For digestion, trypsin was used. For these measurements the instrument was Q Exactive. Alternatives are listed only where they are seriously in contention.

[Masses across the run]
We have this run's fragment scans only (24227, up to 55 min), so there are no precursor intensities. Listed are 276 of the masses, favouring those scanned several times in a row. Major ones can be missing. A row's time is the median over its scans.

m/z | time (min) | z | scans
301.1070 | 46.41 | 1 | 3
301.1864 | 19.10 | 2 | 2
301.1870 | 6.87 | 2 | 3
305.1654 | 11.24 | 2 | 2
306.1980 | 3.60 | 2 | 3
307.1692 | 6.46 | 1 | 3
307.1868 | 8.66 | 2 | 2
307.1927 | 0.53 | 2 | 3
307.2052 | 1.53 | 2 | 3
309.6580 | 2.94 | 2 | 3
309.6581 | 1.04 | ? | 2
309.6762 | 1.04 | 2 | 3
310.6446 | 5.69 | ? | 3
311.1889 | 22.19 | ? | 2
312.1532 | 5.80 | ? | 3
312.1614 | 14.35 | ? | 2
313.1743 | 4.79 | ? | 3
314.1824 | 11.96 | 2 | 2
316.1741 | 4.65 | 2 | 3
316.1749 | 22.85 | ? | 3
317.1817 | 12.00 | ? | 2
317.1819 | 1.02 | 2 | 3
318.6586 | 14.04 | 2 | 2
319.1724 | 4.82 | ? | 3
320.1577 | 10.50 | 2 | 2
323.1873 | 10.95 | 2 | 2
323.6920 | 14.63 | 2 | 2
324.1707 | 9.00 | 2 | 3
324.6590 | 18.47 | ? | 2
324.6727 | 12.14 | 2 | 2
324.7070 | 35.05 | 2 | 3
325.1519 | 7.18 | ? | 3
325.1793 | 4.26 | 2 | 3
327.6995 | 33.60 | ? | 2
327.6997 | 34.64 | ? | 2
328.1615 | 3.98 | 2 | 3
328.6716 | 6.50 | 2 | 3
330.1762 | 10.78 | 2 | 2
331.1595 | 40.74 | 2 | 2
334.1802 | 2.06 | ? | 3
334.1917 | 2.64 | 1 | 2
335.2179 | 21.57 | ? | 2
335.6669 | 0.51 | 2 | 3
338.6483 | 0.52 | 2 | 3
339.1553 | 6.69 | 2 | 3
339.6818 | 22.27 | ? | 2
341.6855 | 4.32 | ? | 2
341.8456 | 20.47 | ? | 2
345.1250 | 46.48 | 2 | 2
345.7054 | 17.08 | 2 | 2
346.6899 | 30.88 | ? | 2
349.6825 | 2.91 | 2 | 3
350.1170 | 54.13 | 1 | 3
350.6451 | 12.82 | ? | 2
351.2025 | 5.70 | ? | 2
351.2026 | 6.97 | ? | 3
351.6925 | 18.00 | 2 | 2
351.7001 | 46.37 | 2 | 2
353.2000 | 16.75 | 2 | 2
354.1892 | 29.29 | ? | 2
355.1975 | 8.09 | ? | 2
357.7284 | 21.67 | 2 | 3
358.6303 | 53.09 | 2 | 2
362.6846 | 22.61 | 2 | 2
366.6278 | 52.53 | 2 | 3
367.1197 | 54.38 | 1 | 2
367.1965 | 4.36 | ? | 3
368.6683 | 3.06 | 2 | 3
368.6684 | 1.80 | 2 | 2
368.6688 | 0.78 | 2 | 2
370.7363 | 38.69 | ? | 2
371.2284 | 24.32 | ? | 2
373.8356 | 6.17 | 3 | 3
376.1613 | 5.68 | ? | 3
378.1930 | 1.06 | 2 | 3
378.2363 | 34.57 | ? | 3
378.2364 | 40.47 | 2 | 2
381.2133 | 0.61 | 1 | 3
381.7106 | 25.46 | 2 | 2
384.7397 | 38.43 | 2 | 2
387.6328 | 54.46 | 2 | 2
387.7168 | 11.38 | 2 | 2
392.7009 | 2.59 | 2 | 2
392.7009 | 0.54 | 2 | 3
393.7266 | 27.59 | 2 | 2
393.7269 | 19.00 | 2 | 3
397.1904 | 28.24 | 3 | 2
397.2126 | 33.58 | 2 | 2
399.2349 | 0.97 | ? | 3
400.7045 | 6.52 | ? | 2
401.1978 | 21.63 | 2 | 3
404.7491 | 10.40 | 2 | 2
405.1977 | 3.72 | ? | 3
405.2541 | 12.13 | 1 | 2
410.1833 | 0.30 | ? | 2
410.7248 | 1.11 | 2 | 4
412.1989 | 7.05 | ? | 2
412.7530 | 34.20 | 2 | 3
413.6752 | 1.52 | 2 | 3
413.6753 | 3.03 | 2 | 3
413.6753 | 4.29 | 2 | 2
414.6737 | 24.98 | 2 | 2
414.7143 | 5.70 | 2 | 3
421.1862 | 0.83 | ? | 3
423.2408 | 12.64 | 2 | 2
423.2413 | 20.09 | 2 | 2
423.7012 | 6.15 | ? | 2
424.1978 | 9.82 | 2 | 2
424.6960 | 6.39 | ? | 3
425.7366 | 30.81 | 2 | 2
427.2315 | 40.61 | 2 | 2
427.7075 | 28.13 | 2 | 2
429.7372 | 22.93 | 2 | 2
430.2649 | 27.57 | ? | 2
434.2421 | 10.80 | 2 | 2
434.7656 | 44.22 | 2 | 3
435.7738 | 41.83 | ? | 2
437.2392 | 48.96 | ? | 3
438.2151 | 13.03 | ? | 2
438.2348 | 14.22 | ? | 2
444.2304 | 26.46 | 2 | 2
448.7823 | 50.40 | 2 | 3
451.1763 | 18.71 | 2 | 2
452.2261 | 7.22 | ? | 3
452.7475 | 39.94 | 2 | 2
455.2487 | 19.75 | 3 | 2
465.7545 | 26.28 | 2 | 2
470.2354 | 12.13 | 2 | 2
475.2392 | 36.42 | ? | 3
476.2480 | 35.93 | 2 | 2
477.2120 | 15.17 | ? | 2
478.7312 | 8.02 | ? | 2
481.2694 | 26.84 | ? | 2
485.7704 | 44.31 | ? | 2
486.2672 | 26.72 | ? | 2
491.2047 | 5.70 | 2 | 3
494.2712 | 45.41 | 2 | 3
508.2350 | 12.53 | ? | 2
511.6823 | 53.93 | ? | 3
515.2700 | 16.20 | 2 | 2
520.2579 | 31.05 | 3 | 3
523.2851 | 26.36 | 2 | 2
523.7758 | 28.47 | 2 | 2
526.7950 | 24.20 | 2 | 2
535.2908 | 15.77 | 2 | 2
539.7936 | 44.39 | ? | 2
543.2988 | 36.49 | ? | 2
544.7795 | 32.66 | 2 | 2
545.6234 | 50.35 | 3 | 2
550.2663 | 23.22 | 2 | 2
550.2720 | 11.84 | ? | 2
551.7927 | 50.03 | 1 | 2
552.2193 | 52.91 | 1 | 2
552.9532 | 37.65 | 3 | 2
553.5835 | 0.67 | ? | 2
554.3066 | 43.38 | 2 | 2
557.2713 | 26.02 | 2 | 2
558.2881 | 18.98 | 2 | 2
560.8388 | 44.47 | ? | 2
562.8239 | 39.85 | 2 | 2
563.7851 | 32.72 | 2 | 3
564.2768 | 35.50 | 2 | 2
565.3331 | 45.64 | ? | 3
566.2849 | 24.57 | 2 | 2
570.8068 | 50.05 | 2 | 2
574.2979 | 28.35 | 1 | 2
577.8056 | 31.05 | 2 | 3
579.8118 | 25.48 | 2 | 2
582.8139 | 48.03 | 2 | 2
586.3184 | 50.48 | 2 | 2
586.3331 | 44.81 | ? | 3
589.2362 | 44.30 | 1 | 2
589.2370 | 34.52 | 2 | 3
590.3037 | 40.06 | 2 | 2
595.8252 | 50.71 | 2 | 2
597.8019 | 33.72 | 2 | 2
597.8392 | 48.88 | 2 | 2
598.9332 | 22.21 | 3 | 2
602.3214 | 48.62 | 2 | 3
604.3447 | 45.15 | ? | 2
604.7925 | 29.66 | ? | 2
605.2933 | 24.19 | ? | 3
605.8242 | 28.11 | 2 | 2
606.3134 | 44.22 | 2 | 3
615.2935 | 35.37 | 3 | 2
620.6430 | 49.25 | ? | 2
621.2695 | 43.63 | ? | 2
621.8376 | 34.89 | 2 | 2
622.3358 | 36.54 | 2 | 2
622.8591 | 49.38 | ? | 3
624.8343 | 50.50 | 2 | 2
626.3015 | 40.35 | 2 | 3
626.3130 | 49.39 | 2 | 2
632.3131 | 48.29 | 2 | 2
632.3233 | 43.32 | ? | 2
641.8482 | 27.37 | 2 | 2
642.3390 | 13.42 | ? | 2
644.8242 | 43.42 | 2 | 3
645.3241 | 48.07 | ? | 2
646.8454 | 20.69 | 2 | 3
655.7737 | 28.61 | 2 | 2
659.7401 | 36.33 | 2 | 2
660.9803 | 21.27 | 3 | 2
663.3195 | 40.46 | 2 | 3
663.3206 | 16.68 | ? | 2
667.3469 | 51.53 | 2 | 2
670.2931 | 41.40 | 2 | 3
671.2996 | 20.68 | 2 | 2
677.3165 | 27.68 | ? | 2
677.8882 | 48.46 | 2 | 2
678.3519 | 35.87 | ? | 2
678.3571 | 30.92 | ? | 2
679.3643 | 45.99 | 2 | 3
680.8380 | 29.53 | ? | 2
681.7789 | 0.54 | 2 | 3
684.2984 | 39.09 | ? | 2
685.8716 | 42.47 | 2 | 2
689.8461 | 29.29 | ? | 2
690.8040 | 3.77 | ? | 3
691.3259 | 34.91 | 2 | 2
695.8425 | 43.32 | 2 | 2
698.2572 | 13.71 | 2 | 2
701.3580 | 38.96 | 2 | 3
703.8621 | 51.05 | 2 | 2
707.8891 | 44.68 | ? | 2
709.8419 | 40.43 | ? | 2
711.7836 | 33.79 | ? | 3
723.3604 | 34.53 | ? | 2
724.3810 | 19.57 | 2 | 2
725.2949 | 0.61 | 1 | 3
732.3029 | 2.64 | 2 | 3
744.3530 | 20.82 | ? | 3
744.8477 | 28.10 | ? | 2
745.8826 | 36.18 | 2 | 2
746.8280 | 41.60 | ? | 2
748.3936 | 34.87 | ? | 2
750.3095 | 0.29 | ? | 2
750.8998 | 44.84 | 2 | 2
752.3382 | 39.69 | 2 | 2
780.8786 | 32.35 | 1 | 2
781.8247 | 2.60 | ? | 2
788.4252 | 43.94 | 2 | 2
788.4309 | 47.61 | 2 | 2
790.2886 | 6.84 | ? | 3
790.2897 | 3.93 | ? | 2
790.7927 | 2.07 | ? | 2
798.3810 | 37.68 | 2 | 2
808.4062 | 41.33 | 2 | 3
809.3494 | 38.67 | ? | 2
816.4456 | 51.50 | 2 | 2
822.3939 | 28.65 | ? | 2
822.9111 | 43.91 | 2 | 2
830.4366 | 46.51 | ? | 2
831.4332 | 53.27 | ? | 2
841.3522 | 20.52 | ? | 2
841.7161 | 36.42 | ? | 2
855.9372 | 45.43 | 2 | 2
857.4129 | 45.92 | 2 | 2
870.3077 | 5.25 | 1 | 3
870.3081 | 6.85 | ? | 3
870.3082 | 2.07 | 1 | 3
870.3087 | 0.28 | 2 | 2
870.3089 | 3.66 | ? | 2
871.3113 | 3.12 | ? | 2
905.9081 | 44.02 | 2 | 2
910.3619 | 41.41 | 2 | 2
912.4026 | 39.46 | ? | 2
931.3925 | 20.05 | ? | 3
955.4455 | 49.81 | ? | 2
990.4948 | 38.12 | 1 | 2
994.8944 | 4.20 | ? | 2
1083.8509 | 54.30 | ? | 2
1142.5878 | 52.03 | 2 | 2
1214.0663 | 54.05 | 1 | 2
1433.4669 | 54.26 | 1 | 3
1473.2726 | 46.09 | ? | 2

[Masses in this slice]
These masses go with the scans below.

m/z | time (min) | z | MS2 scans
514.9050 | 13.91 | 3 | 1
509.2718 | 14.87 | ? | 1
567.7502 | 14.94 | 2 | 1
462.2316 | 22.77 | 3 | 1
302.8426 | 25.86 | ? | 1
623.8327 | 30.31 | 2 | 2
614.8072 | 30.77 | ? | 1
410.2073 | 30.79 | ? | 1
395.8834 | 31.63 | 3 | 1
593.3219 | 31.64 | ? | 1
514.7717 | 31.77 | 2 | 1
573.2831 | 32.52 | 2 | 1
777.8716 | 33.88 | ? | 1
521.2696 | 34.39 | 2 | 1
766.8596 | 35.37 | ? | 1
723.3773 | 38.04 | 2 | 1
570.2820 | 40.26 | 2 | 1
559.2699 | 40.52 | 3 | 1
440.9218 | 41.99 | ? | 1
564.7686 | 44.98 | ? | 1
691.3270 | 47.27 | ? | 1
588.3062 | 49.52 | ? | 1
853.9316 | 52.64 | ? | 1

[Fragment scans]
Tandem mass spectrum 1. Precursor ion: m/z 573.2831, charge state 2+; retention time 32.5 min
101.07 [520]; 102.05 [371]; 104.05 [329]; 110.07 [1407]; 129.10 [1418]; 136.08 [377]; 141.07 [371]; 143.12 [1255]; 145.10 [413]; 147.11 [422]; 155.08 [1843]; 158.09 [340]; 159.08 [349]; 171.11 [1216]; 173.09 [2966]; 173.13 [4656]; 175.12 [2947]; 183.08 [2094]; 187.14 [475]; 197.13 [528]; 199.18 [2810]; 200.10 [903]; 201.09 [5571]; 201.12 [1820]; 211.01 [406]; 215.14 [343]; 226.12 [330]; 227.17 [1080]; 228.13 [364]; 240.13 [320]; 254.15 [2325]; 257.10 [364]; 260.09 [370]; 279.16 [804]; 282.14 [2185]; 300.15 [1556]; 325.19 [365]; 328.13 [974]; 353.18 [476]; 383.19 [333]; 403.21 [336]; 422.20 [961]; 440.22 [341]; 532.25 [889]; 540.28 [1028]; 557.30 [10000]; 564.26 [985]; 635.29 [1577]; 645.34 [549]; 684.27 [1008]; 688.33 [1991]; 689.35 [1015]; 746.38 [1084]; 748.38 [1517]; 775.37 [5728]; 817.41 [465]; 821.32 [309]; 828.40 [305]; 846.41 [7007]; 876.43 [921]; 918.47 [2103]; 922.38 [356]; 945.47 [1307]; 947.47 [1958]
Assigned peaks:
- 175.12: y1 +R
- 557.30: y5
- 279.16: y5(2+)
- 688.33: y6 +M
- 775.37: y7 +S
- 846.41: y8 +A
- 945.47: y9 +V
- 201.09: b2 +EA
- 300.15: b3 +V
- 158.09: y1-NH3
- 540.28: y5-NH3
- 828.40: y8-H2O
- 183.08: b2-H2O
- 282.14: b3-H2O
- 353.18: b4-H2O
- 440.22: b5-H2O
- 102.05: a1
- 173.09: a2
- 141.07: internal AS-H2O
- 143.12: internal AV-CO
- 155.08: internal PG
- 159.08: internal AS
- 171.11: internal AV
- 254.15: internal PGV
- 383.19: internal PGVE
- 104.05: M immonium
Best match: EAVASMPGVER
Certainty: 99%

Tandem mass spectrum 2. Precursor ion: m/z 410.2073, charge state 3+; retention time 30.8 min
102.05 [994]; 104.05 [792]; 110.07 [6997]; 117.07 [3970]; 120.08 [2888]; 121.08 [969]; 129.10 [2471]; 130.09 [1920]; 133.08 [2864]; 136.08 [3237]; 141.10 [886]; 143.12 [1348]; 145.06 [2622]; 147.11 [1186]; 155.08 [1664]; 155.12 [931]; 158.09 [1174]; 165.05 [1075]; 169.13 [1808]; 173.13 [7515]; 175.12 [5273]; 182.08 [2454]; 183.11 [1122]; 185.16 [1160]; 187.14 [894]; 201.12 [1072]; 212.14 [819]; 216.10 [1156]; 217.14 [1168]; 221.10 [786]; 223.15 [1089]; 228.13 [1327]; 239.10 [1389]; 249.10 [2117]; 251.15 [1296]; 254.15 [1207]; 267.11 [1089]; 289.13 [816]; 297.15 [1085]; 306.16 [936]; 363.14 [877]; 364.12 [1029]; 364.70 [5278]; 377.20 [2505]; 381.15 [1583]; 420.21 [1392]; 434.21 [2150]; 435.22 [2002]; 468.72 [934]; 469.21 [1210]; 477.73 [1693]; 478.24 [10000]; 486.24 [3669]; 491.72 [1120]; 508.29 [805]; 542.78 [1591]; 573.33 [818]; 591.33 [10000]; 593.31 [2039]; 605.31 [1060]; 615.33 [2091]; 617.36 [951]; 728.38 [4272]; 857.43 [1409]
Assigned peaks:
- 175.12: y1 +R
- 306.16: y2 +M
- 377.20: y3 +A
- 478.24: y4 +T
- 591.33: y5 +L
- 728.38: y6 +H
- 364.70: y6(2+)
- 857.43: y7 +E
- 486.24: y8(2+) +N
- 542.78: y9(2+) +L
- 145.06: b2 +GS
- 158.09: y1-NH3
- 289.13: y2-NH3
- 420.21: y7-H2O(2+)
- 477.73: y8-NH3(2+)
- 117.07: a2
- 173.13: internal SL-CO
- 183.11: internal SL-H2O
- 201.12: internal SL
- 223.15: internal HL-CO
- 228.13: internal LN
- 249.10: internal EH-H2O
- 251.15: internal HL
- 267.11: internal EH
- 363.14: internal NEH-H2O
- 381.15: internal NEH
- 102.05: E immonium
- 104.05: M immonium
- 110.07: H immonium
Best match: GSLNEHLTAMR
Certainty: 99%

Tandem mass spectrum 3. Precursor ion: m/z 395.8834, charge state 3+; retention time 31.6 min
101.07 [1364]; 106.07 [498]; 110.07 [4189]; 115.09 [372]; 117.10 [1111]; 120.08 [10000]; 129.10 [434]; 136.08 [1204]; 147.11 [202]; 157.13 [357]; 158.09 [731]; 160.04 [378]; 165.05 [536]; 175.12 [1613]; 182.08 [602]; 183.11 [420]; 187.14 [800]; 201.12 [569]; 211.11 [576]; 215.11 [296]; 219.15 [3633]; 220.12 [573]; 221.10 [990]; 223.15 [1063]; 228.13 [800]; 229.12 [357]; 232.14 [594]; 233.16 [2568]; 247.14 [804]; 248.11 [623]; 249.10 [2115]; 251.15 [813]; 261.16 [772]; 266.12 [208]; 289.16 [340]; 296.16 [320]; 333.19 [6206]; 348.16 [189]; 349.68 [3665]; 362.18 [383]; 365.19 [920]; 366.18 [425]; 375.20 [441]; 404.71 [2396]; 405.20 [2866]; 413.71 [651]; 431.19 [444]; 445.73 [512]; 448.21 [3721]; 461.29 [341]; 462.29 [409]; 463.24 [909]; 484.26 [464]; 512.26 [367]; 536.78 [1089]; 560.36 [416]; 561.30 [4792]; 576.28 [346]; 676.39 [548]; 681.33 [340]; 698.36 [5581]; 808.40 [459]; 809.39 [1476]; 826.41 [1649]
Assigned peaks:
- 175.12: y1 +R
- 232.14: y2 +G
- 333.19: y3 +T
- 448.21: y4 +D
- 561.30: y5 +I
- 698.36: y6 +H
- 349.68: y6(2+)
- 826.41: y7 +Q
- 413.71: y7(2+)
- 463.24: y8(2+) +V
- 536.78: y9(2+) +F
- 261.16: b2 +IF
- 158.09: y1-NH3
- 215.11: y2-NH3
- 431.19: y4-NH3
- 681.33: y6-NH3
- 808.40: y7-H2O
- 809.39: y7-NH3
- 404.71: y7-H2O(2+)
- 405.20: y7-NH3(2+)
- 233.16: a2
- 201.12: internal ID-CO
- 219.15: internal FV-CO
- 223.15: internal HI-CO
- 228.13: internal VQ
- 229.12: internal ID
- 247.14: internal FV
- 251.15: internal HI
- 266.12: internal QH
- 365.19: internal VQH
- 366.18: internal HID
- 375.20: internal FVQ
- 512.26: internal FVQH
- 101.07: Q immonium
- 110.07: H immonium
- 120.08: F immonium
Best match: IFVQHIDTGR
Certainty: 99%

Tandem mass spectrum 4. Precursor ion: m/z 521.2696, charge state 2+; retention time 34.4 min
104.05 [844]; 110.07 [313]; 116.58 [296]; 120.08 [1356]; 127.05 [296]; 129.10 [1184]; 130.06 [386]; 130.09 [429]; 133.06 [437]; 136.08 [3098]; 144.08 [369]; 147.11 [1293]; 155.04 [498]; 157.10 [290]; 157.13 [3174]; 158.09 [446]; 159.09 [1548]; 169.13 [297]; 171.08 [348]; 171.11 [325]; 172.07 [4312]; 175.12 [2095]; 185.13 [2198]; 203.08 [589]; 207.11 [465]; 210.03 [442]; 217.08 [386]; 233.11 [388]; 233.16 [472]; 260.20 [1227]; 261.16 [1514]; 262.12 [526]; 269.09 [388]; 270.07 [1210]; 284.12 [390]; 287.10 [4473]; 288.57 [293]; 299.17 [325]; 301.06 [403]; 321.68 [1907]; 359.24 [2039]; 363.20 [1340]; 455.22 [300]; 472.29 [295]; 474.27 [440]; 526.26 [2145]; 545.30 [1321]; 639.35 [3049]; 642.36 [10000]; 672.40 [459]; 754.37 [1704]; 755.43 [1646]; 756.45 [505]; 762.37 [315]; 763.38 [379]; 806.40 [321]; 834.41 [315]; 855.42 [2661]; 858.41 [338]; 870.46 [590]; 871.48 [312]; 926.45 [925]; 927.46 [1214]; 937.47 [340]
Assigned peaks:
- 175.12: y1 +R
- 359.24: y3 +IA
- 474.27: y4 +D
- 545.30: y5 +A
- 642.36: y6 +P
- 321.68: y6(2+)
- 755.43: y7 +L
- 870.46: y8 +D
- 172.07: b2 +NG
- 287.10: b3 +D
- 158.09: y1-NH3
- 155.04: b2-NH3
- 269.09: b3-H2O
- 270.07: b3-NH3
- 144.08: a2
- 157.13: internal IA-CO
- 185.13: internal IA
- 284.12: internal PAD
Best match: NGDLPADIAR
Certainty: 98%

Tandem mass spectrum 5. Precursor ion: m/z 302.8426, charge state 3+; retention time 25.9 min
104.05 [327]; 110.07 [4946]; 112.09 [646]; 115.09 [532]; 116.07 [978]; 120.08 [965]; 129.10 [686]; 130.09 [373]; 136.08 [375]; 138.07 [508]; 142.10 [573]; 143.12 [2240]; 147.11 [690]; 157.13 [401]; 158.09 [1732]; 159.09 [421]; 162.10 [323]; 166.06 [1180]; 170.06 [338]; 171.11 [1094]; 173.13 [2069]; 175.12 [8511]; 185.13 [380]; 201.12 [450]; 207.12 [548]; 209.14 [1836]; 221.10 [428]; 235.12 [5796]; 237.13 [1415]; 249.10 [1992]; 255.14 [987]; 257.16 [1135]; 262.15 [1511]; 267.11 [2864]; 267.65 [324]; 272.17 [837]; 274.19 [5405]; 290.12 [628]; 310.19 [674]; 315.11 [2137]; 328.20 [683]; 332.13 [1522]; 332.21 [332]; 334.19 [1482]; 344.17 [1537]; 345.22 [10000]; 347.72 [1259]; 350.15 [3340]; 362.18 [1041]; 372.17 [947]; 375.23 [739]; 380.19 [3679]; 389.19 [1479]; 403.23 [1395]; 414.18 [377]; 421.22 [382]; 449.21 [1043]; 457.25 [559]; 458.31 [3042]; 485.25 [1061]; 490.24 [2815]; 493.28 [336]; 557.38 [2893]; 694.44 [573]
Assigned peaks:
- 175.12: y1 +R
- 274.19: y2 +V
- 345.22: y3 +A
- 458.31: y4 +L
- 557.38: y5 +V
- 694.44: y6 +H
- 347.72: y6(2+)
- 350.15: b3 +DPH
- 449.21: b4 +V
- 158.09: y1-NH3
- 257.16: y2-NH3
- 328.20: y3-NH3
- 332.13: b3-H2O
- 421.22: a4
- 143.12: internal AV-CO
- 157.13: internal LA-CO
- 171.11: internal AV
- 185.13: internal LA
- 207.12: internal PH-CO
- 209.14: internal HV-CO
- 235.12: internal PH
- 237.13: internal HV
- 334.19: internal PHV
- 110.07: H immonium
- 112.09: R-NH3 immonium
Best match: DPHVLAVR
Certainty: 99%

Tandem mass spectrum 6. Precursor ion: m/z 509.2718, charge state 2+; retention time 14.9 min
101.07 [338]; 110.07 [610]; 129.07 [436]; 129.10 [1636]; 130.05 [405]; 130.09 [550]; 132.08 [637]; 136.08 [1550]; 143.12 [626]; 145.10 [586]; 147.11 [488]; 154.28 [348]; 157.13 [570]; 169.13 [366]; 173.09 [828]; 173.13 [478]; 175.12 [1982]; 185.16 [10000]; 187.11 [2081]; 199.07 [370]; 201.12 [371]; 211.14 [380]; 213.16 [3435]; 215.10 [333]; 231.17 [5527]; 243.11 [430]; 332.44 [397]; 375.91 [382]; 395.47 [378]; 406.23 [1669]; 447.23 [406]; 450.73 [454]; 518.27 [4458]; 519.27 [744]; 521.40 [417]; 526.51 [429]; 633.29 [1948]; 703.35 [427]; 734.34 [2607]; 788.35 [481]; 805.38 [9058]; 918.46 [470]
Assigned peaks:
- 175.12: y1 +R
- 447.23: y4 +GSQ
- 518.27: y5 +A
- 633.29: y6 +D
- 734.34: y7 +T
- 805.38: y8 +A
- 918.46: y9 +I
- 213.16: b2 +VI
- 788.35: y8-NH3
- 450.73: y9-H2O(2+)
- 185.16: a2
- 129.07: internal AG
- 145.10: internal AT-CO
- 173.09: internal AT
- 101.07: Q immonium
Best match: VIATDAGSQR
Certainty: 99%

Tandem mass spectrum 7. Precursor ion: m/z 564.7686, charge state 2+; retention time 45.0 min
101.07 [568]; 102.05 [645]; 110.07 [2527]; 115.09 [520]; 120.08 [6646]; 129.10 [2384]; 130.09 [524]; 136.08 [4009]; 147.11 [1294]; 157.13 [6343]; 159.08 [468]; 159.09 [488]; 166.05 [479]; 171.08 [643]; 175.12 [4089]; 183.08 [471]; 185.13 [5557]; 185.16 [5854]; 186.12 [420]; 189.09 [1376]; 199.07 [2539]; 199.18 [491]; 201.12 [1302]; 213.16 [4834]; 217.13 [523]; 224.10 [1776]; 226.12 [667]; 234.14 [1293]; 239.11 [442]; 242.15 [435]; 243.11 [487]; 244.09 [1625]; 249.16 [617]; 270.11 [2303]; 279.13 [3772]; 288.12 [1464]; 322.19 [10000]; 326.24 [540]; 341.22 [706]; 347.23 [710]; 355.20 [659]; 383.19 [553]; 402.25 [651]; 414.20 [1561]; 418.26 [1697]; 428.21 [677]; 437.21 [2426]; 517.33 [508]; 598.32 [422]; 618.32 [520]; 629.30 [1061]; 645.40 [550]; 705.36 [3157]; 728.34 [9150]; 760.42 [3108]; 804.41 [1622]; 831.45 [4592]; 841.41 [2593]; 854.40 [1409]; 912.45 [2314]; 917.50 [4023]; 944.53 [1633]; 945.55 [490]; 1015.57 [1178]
Assigned peaks:
- 175.12: y1 +R
- 322.19: y2 +F
- 437.21: y3 +D
- 728.34: y5 +YQ
- 841.41: y6 +L
- 912.45: y7 +A
- 288.12: b3 +ESA
- 199.07: b2-H2O
- 270.11: b3-H2O
- 383.19: b4-H2O
- 102.05: a1
- 189.09: a2
- 101.07: Q immonium
- 120.08: F immonium
- 136.08: Y immonium
Best match: ESALYQDFR
Certainty: 99%

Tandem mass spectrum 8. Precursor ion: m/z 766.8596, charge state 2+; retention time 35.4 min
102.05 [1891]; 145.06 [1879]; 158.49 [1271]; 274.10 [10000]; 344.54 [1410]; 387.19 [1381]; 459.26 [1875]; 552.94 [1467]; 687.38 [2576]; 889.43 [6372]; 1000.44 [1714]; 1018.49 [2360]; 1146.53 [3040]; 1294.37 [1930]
Assigned peaks:
- 459.26: y4
- 687.38: y6 +ID
- 889.43: y8 +SD
- 1146.53: y10 +EQ
- 145.06: b2 +SG
- 274.10: b3 +E
- 387.19: b4 +I
- 102.05: E immonium
Best match: SGEIEQSDIDNAVR
Certainty: 90%

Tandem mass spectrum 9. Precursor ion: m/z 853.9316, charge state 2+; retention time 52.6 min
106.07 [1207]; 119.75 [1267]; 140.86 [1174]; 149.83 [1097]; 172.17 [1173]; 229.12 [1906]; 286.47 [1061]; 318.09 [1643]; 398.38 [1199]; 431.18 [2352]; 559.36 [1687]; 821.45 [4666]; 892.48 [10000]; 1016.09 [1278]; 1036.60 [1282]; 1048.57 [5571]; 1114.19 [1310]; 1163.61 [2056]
Assigned peaks:
- 559.36: y5
- 821.45: y7 +FD
- 892.48: y8 +A
- 1048.57: y10 +GV
- 1163.61: y11 +D
- 229.12: b2 +LD
- 431.18: b4 +SD
- 318.09: internal DSD
Best match: LDSDLDGVAFDTLAVR
Certainty: 90%

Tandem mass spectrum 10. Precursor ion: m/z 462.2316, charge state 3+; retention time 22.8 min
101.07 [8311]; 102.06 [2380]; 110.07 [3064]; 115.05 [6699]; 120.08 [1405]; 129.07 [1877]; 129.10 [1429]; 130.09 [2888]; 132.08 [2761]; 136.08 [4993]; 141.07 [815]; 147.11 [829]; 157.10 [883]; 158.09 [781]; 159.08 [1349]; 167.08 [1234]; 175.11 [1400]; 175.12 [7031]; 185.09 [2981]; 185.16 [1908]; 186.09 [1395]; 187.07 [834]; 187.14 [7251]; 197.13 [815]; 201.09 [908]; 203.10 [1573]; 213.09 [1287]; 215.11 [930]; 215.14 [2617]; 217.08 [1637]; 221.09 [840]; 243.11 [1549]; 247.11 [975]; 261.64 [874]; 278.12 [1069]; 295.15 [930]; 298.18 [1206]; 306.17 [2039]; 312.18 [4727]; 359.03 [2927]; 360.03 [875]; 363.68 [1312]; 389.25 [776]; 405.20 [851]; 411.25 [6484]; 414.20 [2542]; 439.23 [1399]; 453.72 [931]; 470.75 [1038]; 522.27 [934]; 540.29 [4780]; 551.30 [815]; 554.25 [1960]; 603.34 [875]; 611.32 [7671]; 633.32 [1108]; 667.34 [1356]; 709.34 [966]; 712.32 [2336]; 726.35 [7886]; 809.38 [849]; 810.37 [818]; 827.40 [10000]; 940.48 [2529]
Assigned peaks:
- 175.12: y1 +R
- 312.18: y2 +H
- 411.25: y3 +V
- 540.29: y4 +E
- 611.32: y5 +A
- 306.17: y5(2+)
- 726.35: y6 +D
- 363.68: y6(2+)
- 827.40: y7 +T
- 414.20: y7(2+)
- 940.48: y8 +L
- 470.75: y8(2+)
- 115.05: b2 +GG
- 243.11: b3 +Q
- 158.09: y1-NH3
- 295.15: y2-NH3
- 522.27: y4-H2O
- 261.64: y4-H2O(2+)
- 809.38: y7-H2O
- 810.37: y7-NH3
- 405.20: y7-H2O(2+)
- 215.11: a3
- 159.08: internal DA-CO
- 175.11: internal TT-CO
- 185.09: internal TT-H2O
- 186.09: internal GQ
- 187.07: internal DA
- 187.14: internal TL-CO
- 197.13: internal TL-H2O
- 201.09: internal AE
- 203.10: internal TT
- 215.14: internal TL
- 217.08: internal TD
- 101.07: Q immonium
- 102.06: E immonium
- 110.07: H immonium
Best match: GGQTTLTDAEVHR
Certainty: 99%

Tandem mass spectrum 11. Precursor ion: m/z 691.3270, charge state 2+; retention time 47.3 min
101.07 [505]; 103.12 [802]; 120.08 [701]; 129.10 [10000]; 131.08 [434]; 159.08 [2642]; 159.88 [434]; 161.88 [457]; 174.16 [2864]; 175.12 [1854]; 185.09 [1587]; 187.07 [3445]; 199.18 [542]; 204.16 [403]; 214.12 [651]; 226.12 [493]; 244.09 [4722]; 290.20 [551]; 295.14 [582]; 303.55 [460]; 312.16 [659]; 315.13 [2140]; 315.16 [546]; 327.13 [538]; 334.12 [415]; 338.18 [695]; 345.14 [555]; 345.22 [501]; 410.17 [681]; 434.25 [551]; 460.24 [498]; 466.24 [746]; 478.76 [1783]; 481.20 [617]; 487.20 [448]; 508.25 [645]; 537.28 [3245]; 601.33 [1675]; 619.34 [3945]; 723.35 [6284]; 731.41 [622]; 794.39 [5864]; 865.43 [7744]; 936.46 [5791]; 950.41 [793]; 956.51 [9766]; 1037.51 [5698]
Assigned peaks:
- 175.12: y1 +R
- 338.18: y2 +Y
- 466.24: y3 +Q
- 537.28: y4 +A
- 723.35: y5 +W
- 794.39: y6 +A
- 865.43: y7 +A
- 936.46: y8 +A
- 1037.51: y9 +T
- 187.07: b2 +DA
- 244.09: b3 +G
- 345.14: b4 +T
- 327.13: b4-H2O
- 159.08: a2
- 214.12: internal AAA
- 315.16: internal TAAA
- 101.07: Q immonium
Best match: DAGTTAAAWAQYR
Certainty: 99%

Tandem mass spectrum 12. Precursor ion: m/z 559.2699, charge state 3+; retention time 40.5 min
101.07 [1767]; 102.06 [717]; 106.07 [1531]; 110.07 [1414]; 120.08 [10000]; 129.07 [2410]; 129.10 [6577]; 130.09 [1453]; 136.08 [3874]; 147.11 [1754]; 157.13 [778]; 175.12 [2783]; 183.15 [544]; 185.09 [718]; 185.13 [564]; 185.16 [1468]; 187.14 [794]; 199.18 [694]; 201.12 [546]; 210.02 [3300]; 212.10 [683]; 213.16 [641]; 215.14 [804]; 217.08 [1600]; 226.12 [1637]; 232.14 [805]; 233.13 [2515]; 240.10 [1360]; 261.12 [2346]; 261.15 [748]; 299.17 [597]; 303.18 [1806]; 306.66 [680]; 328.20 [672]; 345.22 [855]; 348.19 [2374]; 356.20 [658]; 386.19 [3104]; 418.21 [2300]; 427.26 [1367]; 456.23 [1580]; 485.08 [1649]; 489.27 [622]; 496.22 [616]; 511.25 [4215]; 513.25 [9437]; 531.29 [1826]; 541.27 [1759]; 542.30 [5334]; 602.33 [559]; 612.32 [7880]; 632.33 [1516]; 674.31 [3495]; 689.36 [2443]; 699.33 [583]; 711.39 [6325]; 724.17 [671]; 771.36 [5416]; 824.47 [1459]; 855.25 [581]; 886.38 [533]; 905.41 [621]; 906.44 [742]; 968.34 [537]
Assigned peaks:
- 147.11: y1 +K
- 261.15: y2 +N
- 348.19: y3 +S
- 511.25: y4 +Y
- 674.31: y5 +Y
- 771.36: y6 +P
- 386.19: y6(2+)
- 886.38: y7 +D
- 328.20: b3 +KQA
- 427.26: b4 +V
- 542.30: b5 +D
- 689.36: b6 +F
- 129.10: y1-H2O
- 130.09: y1-NH3
- 120.08: b2-H2O(2+)
- 699.33: b12-H2O(2+)
- 299.17: internal QAV
- 101.07: Q immonium
- 136.08: Y immonium
Best match: KQAVDFTDPYYSNK
Certainty: 99%

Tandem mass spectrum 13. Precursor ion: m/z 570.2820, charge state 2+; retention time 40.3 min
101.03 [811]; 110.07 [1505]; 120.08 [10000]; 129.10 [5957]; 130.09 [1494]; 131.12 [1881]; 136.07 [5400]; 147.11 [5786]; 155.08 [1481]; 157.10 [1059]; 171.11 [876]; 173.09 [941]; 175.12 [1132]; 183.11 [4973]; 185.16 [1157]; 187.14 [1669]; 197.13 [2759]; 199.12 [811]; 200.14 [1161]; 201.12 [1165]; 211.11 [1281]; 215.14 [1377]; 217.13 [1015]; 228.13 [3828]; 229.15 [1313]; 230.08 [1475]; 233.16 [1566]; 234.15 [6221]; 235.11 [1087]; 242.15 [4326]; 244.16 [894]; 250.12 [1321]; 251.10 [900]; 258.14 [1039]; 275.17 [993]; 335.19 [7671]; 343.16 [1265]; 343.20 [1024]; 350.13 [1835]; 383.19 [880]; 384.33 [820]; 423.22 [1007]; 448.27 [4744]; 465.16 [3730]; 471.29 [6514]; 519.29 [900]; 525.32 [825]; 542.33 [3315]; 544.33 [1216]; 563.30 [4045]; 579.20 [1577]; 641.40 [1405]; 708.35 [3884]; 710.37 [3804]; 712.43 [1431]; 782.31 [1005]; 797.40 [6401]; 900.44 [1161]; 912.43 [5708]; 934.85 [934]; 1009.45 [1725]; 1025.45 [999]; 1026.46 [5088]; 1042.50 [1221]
Assigned peaks:
- 147.11: y1 +K
- 234.15: y2 +S
- 335.19: y3 +T
- 448.27: y4 +I
- 563.30: y5 +D
- 710.37: y6 +F
- 797.40: y7 +S
- 912.43: y8 +D
- 1026.46: y9 +N
- 228.13: b2 +IN
- 343.16: b3 +D
- 129.10: y1-H2O
- 130.09: y1-NH3
- 1009.45: y9-NH3
- 211.11: b2-NH3
- 200.14: a2
- 187.14: internal IT-CO
- 197.13: internal IT-H2O
- 215.14: internal IT
- 230.08: internal ND
- 235.11: internal SF
- 350.13: internal DSF
- 465.16: internal DSFD
- 120.08: F immonium
Best match: INDSFDITSK
Certainty: 99%

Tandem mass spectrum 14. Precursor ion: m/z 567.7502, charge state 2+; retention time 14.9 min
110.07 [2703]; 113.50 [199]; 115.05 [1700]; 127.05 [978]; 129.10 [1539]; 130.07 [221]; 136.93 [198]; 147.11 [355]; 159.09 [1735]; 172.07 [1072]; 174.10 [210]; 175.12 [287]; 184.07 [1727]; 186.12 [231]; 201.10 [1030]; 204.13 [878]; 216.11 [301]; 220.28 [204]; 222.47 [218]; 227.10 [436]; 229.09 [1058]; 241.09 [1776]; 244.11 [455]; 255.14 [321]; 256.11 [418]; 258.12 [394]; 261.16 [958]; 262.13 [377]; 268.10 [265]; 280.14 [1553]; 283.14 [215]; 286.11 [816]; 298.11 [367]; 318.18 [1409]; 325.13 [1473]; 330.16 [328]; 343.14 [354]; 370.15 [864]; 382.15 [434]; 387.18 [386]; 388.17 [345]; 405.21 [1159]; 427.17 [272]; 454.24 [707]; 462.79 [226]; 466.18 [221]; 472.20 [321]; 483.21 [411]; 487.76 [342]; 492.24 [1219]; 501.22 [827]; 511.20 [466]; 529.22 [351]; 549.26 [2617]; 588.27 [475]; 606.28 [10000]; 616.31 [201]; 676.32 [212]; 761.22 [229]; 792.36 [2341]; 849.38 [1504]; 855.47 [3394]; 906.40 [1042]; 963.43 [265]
Assigned peaks:
- 175.12: y1 +R
- 792.36: y9
- 849.38: y10 +G
- 906.40: y11 +G
- 963.43: y12 +G
- 115.05: b2 +GG
- 172.07: b3 +G
- 229.09: b4 +G
- 286.11: b5 +G
- 343.14: b6 +G
- 388.17: y9-NH3(2+)
- 268.10: b5-H2O
- 325.13: b6-H2O
- 382.15: b7-H2O
- 201.10: a4
- 258.12: a5
Best match: GGGGGGGSSSNAGGR
Certainty: 90%

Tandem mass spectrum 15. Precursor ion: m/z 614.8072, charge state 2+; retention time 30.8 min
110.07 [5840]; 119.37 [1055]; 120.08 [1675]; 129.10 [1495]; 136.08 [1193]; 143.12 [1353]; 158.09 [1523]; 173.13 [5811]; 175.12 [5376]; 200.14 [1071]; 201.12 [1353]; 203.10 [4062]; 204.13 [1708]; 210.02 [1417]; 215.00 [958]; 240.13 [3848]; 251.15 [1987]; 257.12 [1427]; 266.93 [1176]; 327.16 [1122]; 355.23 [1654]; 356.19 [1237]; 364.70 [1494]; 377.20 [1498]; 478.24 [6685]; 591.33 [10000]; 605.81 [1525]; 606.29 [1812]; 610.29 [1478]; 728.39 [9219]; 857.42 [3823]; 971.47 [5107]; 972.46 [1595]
Same neutral mass as scan 2, at another charge and at about the same time. Recurring here: that scan's y1, y3, y4, y5, y6, y6(2+) and y7.
Assigned peaks:
- 175.12: y1 +R
- 377.20: y3 +AM
- 478.24: y4 +T
- 591.33: y5 +L
- 728.39: y6 +H
- 364.70: y6(2+)
- 857.42: y7 +E
- 971.47: y8 +N
- 158.09: y1-NH3
- 240.13: b3-H2O
- 605.81: parent-H2O(2+)
- 606.29: parent-NH3(2+)
- 173.13: internal SL-CO
- 201.12: internal SL
- 251.15: internal HL
- 110.07: H immonium
Best match: GSLNEHLTAMR
Certainty: 99%

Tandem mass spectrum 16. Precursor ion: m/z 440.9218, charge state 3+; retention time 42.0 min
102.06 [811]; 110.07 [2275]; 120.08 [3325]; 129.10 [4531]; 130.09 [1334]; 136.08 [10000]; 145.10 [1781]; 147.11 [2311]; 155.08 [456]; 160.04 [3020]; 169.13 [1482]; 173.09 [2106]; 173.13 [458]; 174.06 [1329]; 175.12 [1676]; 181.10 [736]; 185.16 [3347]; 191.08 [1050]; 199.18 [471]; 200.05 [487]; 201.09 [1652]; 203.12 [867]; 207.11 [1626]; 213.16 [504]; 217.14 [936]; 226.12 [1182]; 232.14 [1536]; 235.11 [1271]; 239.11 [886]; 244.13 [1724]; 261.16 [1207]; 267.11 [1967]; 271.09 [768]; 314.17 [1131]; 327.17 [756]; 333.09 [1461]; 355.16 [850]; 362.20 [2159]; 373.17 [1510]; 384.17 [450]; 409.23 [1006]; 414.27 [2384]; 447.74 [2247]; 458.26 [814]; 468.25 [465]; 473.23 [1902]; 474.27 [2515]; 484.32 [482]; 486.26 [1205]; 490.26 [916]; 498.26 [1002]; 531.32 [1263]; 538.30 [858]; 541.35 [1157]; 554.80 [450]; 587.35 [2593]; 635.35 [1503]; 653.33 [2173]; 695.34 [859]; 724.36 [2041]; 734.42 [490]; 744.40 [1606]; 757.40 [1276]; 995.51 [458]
Assigned peaks:
- 147.11: y1 +K
- 414.27: y4 +PGL
- 757.40: y7 +EDV
- 447.74: y8(2+) +H
- 995.51: y9 +T
- 498.26: y9(2+)
- 554.80: y10(2+) +I
- 213.16: b2 +IV
- 129.10: y1-H2O
- 130.09: y1-NH3
- 185.16: a2
- 102.06: E immonium
- 110.07: H immonium
Best match: IVITHEDVPGLK
Certainty: 99%

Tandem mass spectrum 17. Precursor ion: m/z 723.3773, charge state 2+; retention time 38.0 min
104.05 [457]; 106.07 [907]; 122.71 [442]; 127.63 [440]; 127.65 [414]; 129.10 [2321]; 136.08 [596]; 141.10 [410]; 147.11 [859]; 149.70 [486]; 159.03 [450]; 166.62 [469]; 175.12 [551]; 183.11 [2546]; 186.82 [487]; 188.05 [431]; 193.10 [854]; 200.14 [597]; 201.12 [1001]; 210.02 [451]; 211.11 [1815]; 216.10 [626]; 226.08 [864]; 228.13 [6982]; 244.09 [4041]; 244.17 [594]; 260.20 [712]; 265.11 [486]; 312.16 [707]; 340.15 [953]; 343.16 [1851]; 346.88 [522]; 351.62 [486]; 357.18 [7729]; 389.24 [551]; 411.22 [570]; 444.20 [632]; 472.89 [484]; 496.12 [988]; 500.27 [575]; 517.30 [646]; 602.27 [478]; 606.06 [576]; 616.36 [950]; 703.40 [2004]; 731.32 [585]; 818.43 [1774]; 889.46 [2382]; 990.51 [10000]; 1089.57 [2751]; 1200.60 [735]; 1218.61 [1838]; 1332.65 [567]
Assigned peaks:
- 147.11: y1 +K
- 260.20: y2 +I
- 389.24: y3 +E
- 517.30: y4 +Q
- 616.36: y5 +V
- 703.40: y6 +S
- 818.43: y7 +D
- 889.46: y8 +A
- 990.51: y9 +T
- 1089.57: y10 +V
- 1218.61: y11 +E
- 1332.65: y12 +N
- 228.13: b2 +IN
- 357.18: b3 +E
- 129.10: y1-H2O
- 500.27: y4-NH3
- 1200.60: y11-H2O
- 211.11: b2-NH3
- 340.15: b3-NH3
- 200.14: a2
- 183.11: internal VT-H2O
- 201.12: internal VT
- 216.10: internal NE-CO
- 226.08: internal NE-H2O
- 244.09: internal NE
- 343.16: internal NEV
- 444.20: internal NEVT
Best match: INEVTADSVQEIK
Certainty: 99%

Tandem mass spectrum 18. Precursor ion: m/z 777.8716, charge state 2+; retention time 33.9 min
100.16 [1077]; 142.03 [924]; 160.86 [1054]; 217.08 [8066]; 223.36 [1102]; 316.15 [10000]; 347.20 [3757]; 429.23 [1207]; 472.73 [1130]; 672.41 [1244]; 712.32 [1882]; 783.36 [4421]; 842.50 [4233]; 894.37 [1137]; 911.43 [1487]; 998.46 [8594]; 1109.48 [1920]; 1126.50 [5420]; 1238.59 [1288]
Assigned peaks:
- 347.20: y3 +TAR
- 712.32: y6 +SYD
- 783.36: y7 +A
- 911.43: y8 +Q
- 998.46: y9 +S
- 1126.50: y10 +Q
- 217.08: b2 +TD
- 316.15: b3 +V
- 429.23: b4 +L
- 1109.48: y10-NH3
Best match: TDVLQSQASYDTAR
Certainty: 99%

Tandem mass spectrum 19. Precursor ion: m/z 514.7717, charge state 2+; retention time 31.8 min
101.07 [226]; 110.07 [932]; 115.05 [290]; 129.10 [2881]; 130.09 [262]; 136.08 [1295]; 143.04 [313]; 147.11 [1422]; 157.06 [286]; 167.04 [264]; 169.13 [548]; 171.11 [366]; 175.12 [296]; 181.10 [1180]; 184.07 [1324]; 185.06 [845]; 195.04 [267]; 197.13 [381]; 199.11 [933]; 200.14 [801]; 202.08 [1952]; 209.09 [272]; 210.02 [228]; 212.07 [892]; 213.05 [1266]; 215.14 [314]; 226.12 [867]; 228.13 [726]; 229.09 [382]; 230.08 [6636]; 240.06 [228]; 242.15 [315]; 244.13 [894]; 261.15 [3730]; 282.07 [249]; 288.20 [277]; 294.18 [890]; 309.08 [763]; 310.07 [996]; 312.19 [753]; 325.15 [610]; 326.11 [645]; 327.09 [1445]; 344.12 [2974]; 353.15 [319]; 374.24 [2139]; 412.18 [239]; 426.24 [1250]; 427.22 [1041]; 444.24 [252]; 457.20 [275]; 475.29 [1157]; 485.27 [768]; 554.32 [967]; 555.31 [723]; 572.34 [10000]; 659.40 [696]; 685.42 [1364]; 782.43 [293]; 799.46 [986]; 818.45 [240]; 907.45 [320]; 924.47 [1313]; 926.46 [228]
Assigned peaks:
- 147.11: y1 +K
- 261.15: y2 +N
- 374.24: y3 +L
- 475.29: y4 +T
- 572.34: y5 +P
- 685.42: y6 +L
- 799.46: y7 +N
- 230.08: b2 +ND
- 344.12: b3 +N
- 457.20: b4 +L
- 129.10: y1-H2O
- 130.09: y1-NH3
- 244.13: y2-NH3
- 554.32: y5-H2O
- 555.31: y5-NH3
- 782.43: y7-NH3
- 212.07: b2-H2O
- 213.05: b2-NH3
- 326.11: b3-H2O
- 327.09: b3-NH3
- 202.08: a2
- 171.11: internal PT-CO
- 181.10: internal PT-H2O
- 197.13: internal TL-H2O
- 199.11: internal PT
- 200.14: internal NL-CO
- 215.14: internal TL
- 228.13: internal NL
- 294.18: internal LPT-H2O
- 312.19: internal LPT
- 426.24: internal NLPT
Best match: NDNLPTLNK
Certainty: 99%

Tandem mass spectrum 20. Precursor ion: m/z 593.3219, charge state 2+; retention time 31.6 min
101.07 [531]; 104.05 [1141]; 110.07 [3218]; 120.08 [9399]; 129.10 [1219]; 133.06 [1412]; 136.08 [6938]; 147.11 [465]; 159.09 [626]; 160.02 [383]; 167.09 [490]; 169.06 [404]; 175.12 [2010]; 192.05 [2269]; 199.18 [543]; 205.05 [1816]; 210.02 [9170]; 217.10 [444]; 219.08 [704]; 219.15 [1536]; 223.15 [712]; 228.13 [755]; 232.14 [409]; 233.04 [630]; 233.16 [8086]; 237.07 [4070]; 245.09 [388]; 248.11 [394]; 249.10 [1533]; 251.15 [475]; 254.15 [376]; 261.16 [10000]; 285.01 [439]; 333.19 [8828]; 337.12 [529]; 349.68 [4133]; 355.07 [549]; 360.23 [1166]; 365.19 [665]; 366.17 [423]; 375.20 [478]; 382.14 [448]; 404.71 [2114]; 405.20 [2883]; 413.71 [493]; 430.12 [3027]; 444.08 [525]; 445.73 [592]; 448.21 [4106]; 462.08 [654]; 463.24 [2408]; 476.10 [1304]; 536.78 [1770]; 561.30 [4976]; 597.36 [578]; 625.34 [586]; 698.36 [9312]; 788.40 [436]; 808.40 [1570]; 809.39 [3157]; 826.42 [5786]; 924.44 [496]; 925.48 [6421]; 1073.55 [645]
The same neutral mass as scan 3, in a different charge state and at about the same time. Recurring here: that scan's y4, y5, y6, y6(2+), y7, y7(2+), y8(2+) and y9(2+).
Assigned peaks:
- 175.12: y1 +R
- 232.14: y2 +G
- 333.19: y3 +T
- 448.21: y4 +D
- 561.30: y5 +I
- 698.36: y6 +H
- 349.68: y6(2+)
- 826.42: y7 +Q
- 413.71: y7(2+)
- 925.48: y8 +V
- 463.24: y8(2+)
- 536.78: y9(2+) +F
- 261.16: b2 +IF
- 360.23: b3 +V
- 625.34: b5 +QH
- 808.40: y7-H2O
- 809.39: y7-NH3
- 404.71: y7-H2O(2+)
- 405.20: y7-NH3(2+)
- 233.16: a2
- 223.15: internal HI-CO
- 228.13: internal VQ
- 251.15: internal HI
- 365.19: internal VQH
- 366.17: internal HID
- 375.20: internal FVQ
- 101.07: Q immonium
- 110.07: H immonium
- 120.08: F immonium
Best match: IFVQHIDTGR
Certainty: 99%

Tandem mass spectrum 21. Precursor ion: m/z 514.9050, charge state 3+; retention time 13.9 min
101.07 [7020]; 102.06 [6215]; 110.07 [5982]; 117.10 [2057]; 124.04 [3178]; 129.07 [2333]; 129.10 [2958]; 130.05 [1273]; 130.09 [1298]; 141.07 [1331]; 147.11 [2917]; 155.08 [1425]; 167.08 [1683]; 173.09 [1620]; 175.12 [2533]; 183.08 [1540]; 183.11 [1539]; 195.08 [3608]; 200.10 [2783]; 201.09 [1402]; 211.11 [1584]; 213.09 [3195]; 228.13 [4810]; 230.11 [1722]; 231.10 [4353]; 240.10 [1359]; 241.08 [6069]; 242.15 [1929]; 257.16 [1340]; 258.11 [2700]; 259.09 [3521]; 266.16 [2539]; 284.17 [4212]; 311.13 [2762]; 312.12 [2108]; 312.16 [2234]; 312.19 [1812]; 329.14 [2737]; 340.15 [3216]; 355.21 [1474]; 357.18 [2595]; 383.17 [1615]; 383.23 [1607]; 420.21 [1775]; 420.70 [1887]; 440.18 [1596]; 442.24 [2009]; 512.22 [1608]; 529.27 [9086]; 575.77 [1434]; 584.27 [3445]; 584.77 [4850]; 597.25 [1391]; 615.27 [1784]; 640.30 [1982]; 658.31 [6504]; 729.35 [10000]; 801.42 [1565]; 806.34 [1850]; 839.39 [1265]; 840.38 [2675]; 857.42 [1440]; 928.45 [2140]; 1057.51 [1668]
Assigned peaks:
- 147.11: y1 +K
- 284.17: y2 +H
- 355.21: y3 +A
- 442.24: y4 +S
- 529.27: y5 +S
- 658.31: y6 +E
- 729.35: y7 +A
- 857.42: y8 +Q
- 928.45: y9 +A
- 1057.51: y10 +E
- 259.09: b2 +EE
- 615.27: b5 +VQE
- 129.10: y1-H2O
- 130.09: y1-NH3
- 266.16: y2-H2O
- 640.30: y6-H2O
- 839.39: y8-H2O
- 840.38: y8-NH3
- 420.21: y8-H2O(2+)
- 420.70: y8-NH3(2+)
- 584.27: y11-H2O(2+)
- 584.77: y11-NH3(2+)
- 241.08: b2-H2O
- 340.15: b3-H2O
- 597.25: b5-H2O
- 102.06: a1
- 231.10: a2
- 173.09: internal EA-CO
- 183.08: internal EA-H2O
- 200.10: internal AQ
- 201.09: internal EA
- 228.13: internal VQ
- 230.11: internal QE-CO
- 240.10: internal QE-H2O
- 258.11: internal QE
- 311.13: internal QEA-H2O
- 329.14: internal QEA
- 357.18: internal EVQ
- 383.17: internal SSAH
- 101.07: Q immonium
- 110.07: H immonium
Best match: EEVQEAQAESSAHK
Certainty: 99%

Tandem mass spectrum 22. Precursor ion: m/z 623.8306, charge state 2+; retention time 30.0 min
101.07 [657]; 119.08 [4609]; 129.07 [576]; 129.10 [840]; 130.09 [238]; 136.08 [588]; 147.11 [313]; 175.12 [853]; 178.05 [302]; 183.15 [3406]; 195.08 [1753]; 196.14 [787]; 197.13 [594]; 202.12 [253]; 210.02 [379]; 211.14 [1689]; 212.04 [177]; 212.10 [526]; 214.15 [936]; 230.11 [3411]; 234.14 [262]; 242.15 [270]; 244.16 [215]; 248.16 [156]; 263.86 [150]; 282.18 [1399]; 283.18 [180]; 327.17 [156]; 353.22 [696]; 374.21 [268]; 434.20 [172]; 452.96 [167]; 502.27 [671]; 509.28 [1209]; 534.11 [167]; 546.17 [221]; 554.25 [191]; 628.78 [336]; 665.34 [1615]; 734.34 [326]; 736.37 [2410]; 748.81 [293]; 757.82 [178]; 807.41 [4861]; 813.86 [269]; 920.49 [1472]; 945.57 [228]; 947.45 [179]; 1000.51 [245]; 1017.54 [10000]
Assigned peaks:
- 175.12: y1 +R
- 374.21: y3 +AQ
- 502.27: y4 +Q
- 665.34: y5 +Y
- 736.37: y6 +A
- 807.41: y7 +A
- 920.49: y8 +L
- 1017.54: y9 +P
- 509.28: y9(2+)
- 230.11: b2 +TQ
- 327.17: b3 +P
- 1000.51: y9-NH3
- 212.10: b2-H2O
- 202.12: a2
- 183.15: internal PL-CO
- 211.14: internal PL
- 282.18: internal PLA
- 353.22: internal PLAA
- 434.20: internal AAYQ
- 101.07: Q immonium
- 136.08: Y immonium
Best match: TQPLAAYQAQR
Certainty: 99%

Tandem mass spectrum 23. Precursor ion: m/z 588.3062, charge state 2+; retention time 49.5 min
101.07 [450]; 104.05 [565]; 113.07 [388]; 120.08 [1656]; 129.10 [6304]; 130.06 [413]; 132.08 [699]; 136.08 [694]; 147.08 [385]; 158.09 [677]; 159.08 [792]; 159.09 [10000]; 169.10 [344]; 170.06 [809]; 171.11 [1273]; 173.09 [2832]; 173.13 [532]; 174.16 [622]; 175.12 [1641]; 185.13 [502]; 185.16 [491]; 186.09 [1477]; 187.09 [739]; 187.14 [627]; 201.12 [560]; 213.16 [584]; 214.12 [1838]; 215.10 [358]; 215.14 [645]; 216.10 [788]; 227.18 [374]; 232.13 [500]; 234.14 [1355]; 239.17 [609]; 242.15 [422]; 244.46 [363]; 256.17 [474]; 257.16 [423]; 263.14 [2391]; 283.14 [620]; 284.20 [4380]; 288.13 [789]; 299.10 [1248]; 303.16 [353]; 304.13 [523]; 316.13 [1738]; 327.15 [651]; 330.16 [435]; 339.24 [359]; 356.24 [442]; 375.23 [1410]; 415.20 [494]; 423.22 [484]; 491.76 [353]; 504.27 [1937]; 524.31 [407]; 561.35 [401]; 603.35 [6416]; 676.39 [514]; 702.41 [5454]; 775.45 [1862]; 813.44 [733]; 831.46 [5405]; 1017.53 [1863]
Assigned peaks:
- 175.12: y1 +R
- 375.23: y3 +TV
- 504.27: y4 +E
- 603.35: y5 +V
- 702.41: y6 +V
- 831.46: y7 +E
- 1017.53: y8 +W
- 159.08: b2 +GT
- 158.09: y1-NH3
- 257.16: y2-NH3
- 813.44: y7-H2O
- 327.15: b3-H2O
- 173.13: internal TV-CO
- 201.12: internal TV
- 288.13: internal TW
- 316.13: internal WE
- 330.16: internal VET
- 415.20: internal WEV
- 159.09: W immonium
Best match: GTWEVVETVR
Certainty: 99%

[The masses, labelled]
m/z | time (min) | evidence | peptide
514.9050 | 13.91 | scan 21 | EEVQEAQAESSAHK
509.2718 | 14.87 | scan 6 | VIATDAGSQR
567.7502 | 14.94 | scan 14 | GGGGGGGSSSNAGGR
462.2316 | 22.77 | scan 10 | GGQTTLTDAEVHR
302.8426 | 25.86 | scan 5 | DPHVLAVR
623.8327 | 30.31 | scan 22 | TQPLAAYQAQR
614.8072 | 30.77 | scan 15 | GSLNEHLTAMR
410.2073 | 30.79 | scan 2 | GSLNEHLTAMR
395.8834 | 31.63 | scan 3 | IFVQHIDTGR
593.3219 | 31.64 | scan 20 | IFVQHIDTGR
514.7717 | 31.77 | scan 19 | NDNLPTLNK
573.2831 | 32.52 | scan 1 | EAVASMPGVER
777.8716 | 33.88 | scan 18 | TDVLQSQASYDTAR
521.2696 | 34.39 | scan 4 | NGDLPADIAR
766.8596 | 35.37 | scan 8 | SGEIEQSDIDNAVR
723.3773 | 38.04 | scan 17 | INEVTADSVQEIK
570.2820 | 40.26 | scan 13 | INDSFDITSK
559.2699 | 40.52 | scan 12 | KQAVDFTDPYYSNK
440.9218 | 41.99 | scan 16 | IVITHEDVPGLK
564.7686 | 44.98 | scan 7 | ESALYQDFR
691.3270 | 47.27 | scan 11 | DAGTTAAAWAQYR
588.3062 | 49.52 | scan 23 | GTWEVVETVR
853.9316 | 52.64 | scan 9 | LDSDLDGVAFDTLAVR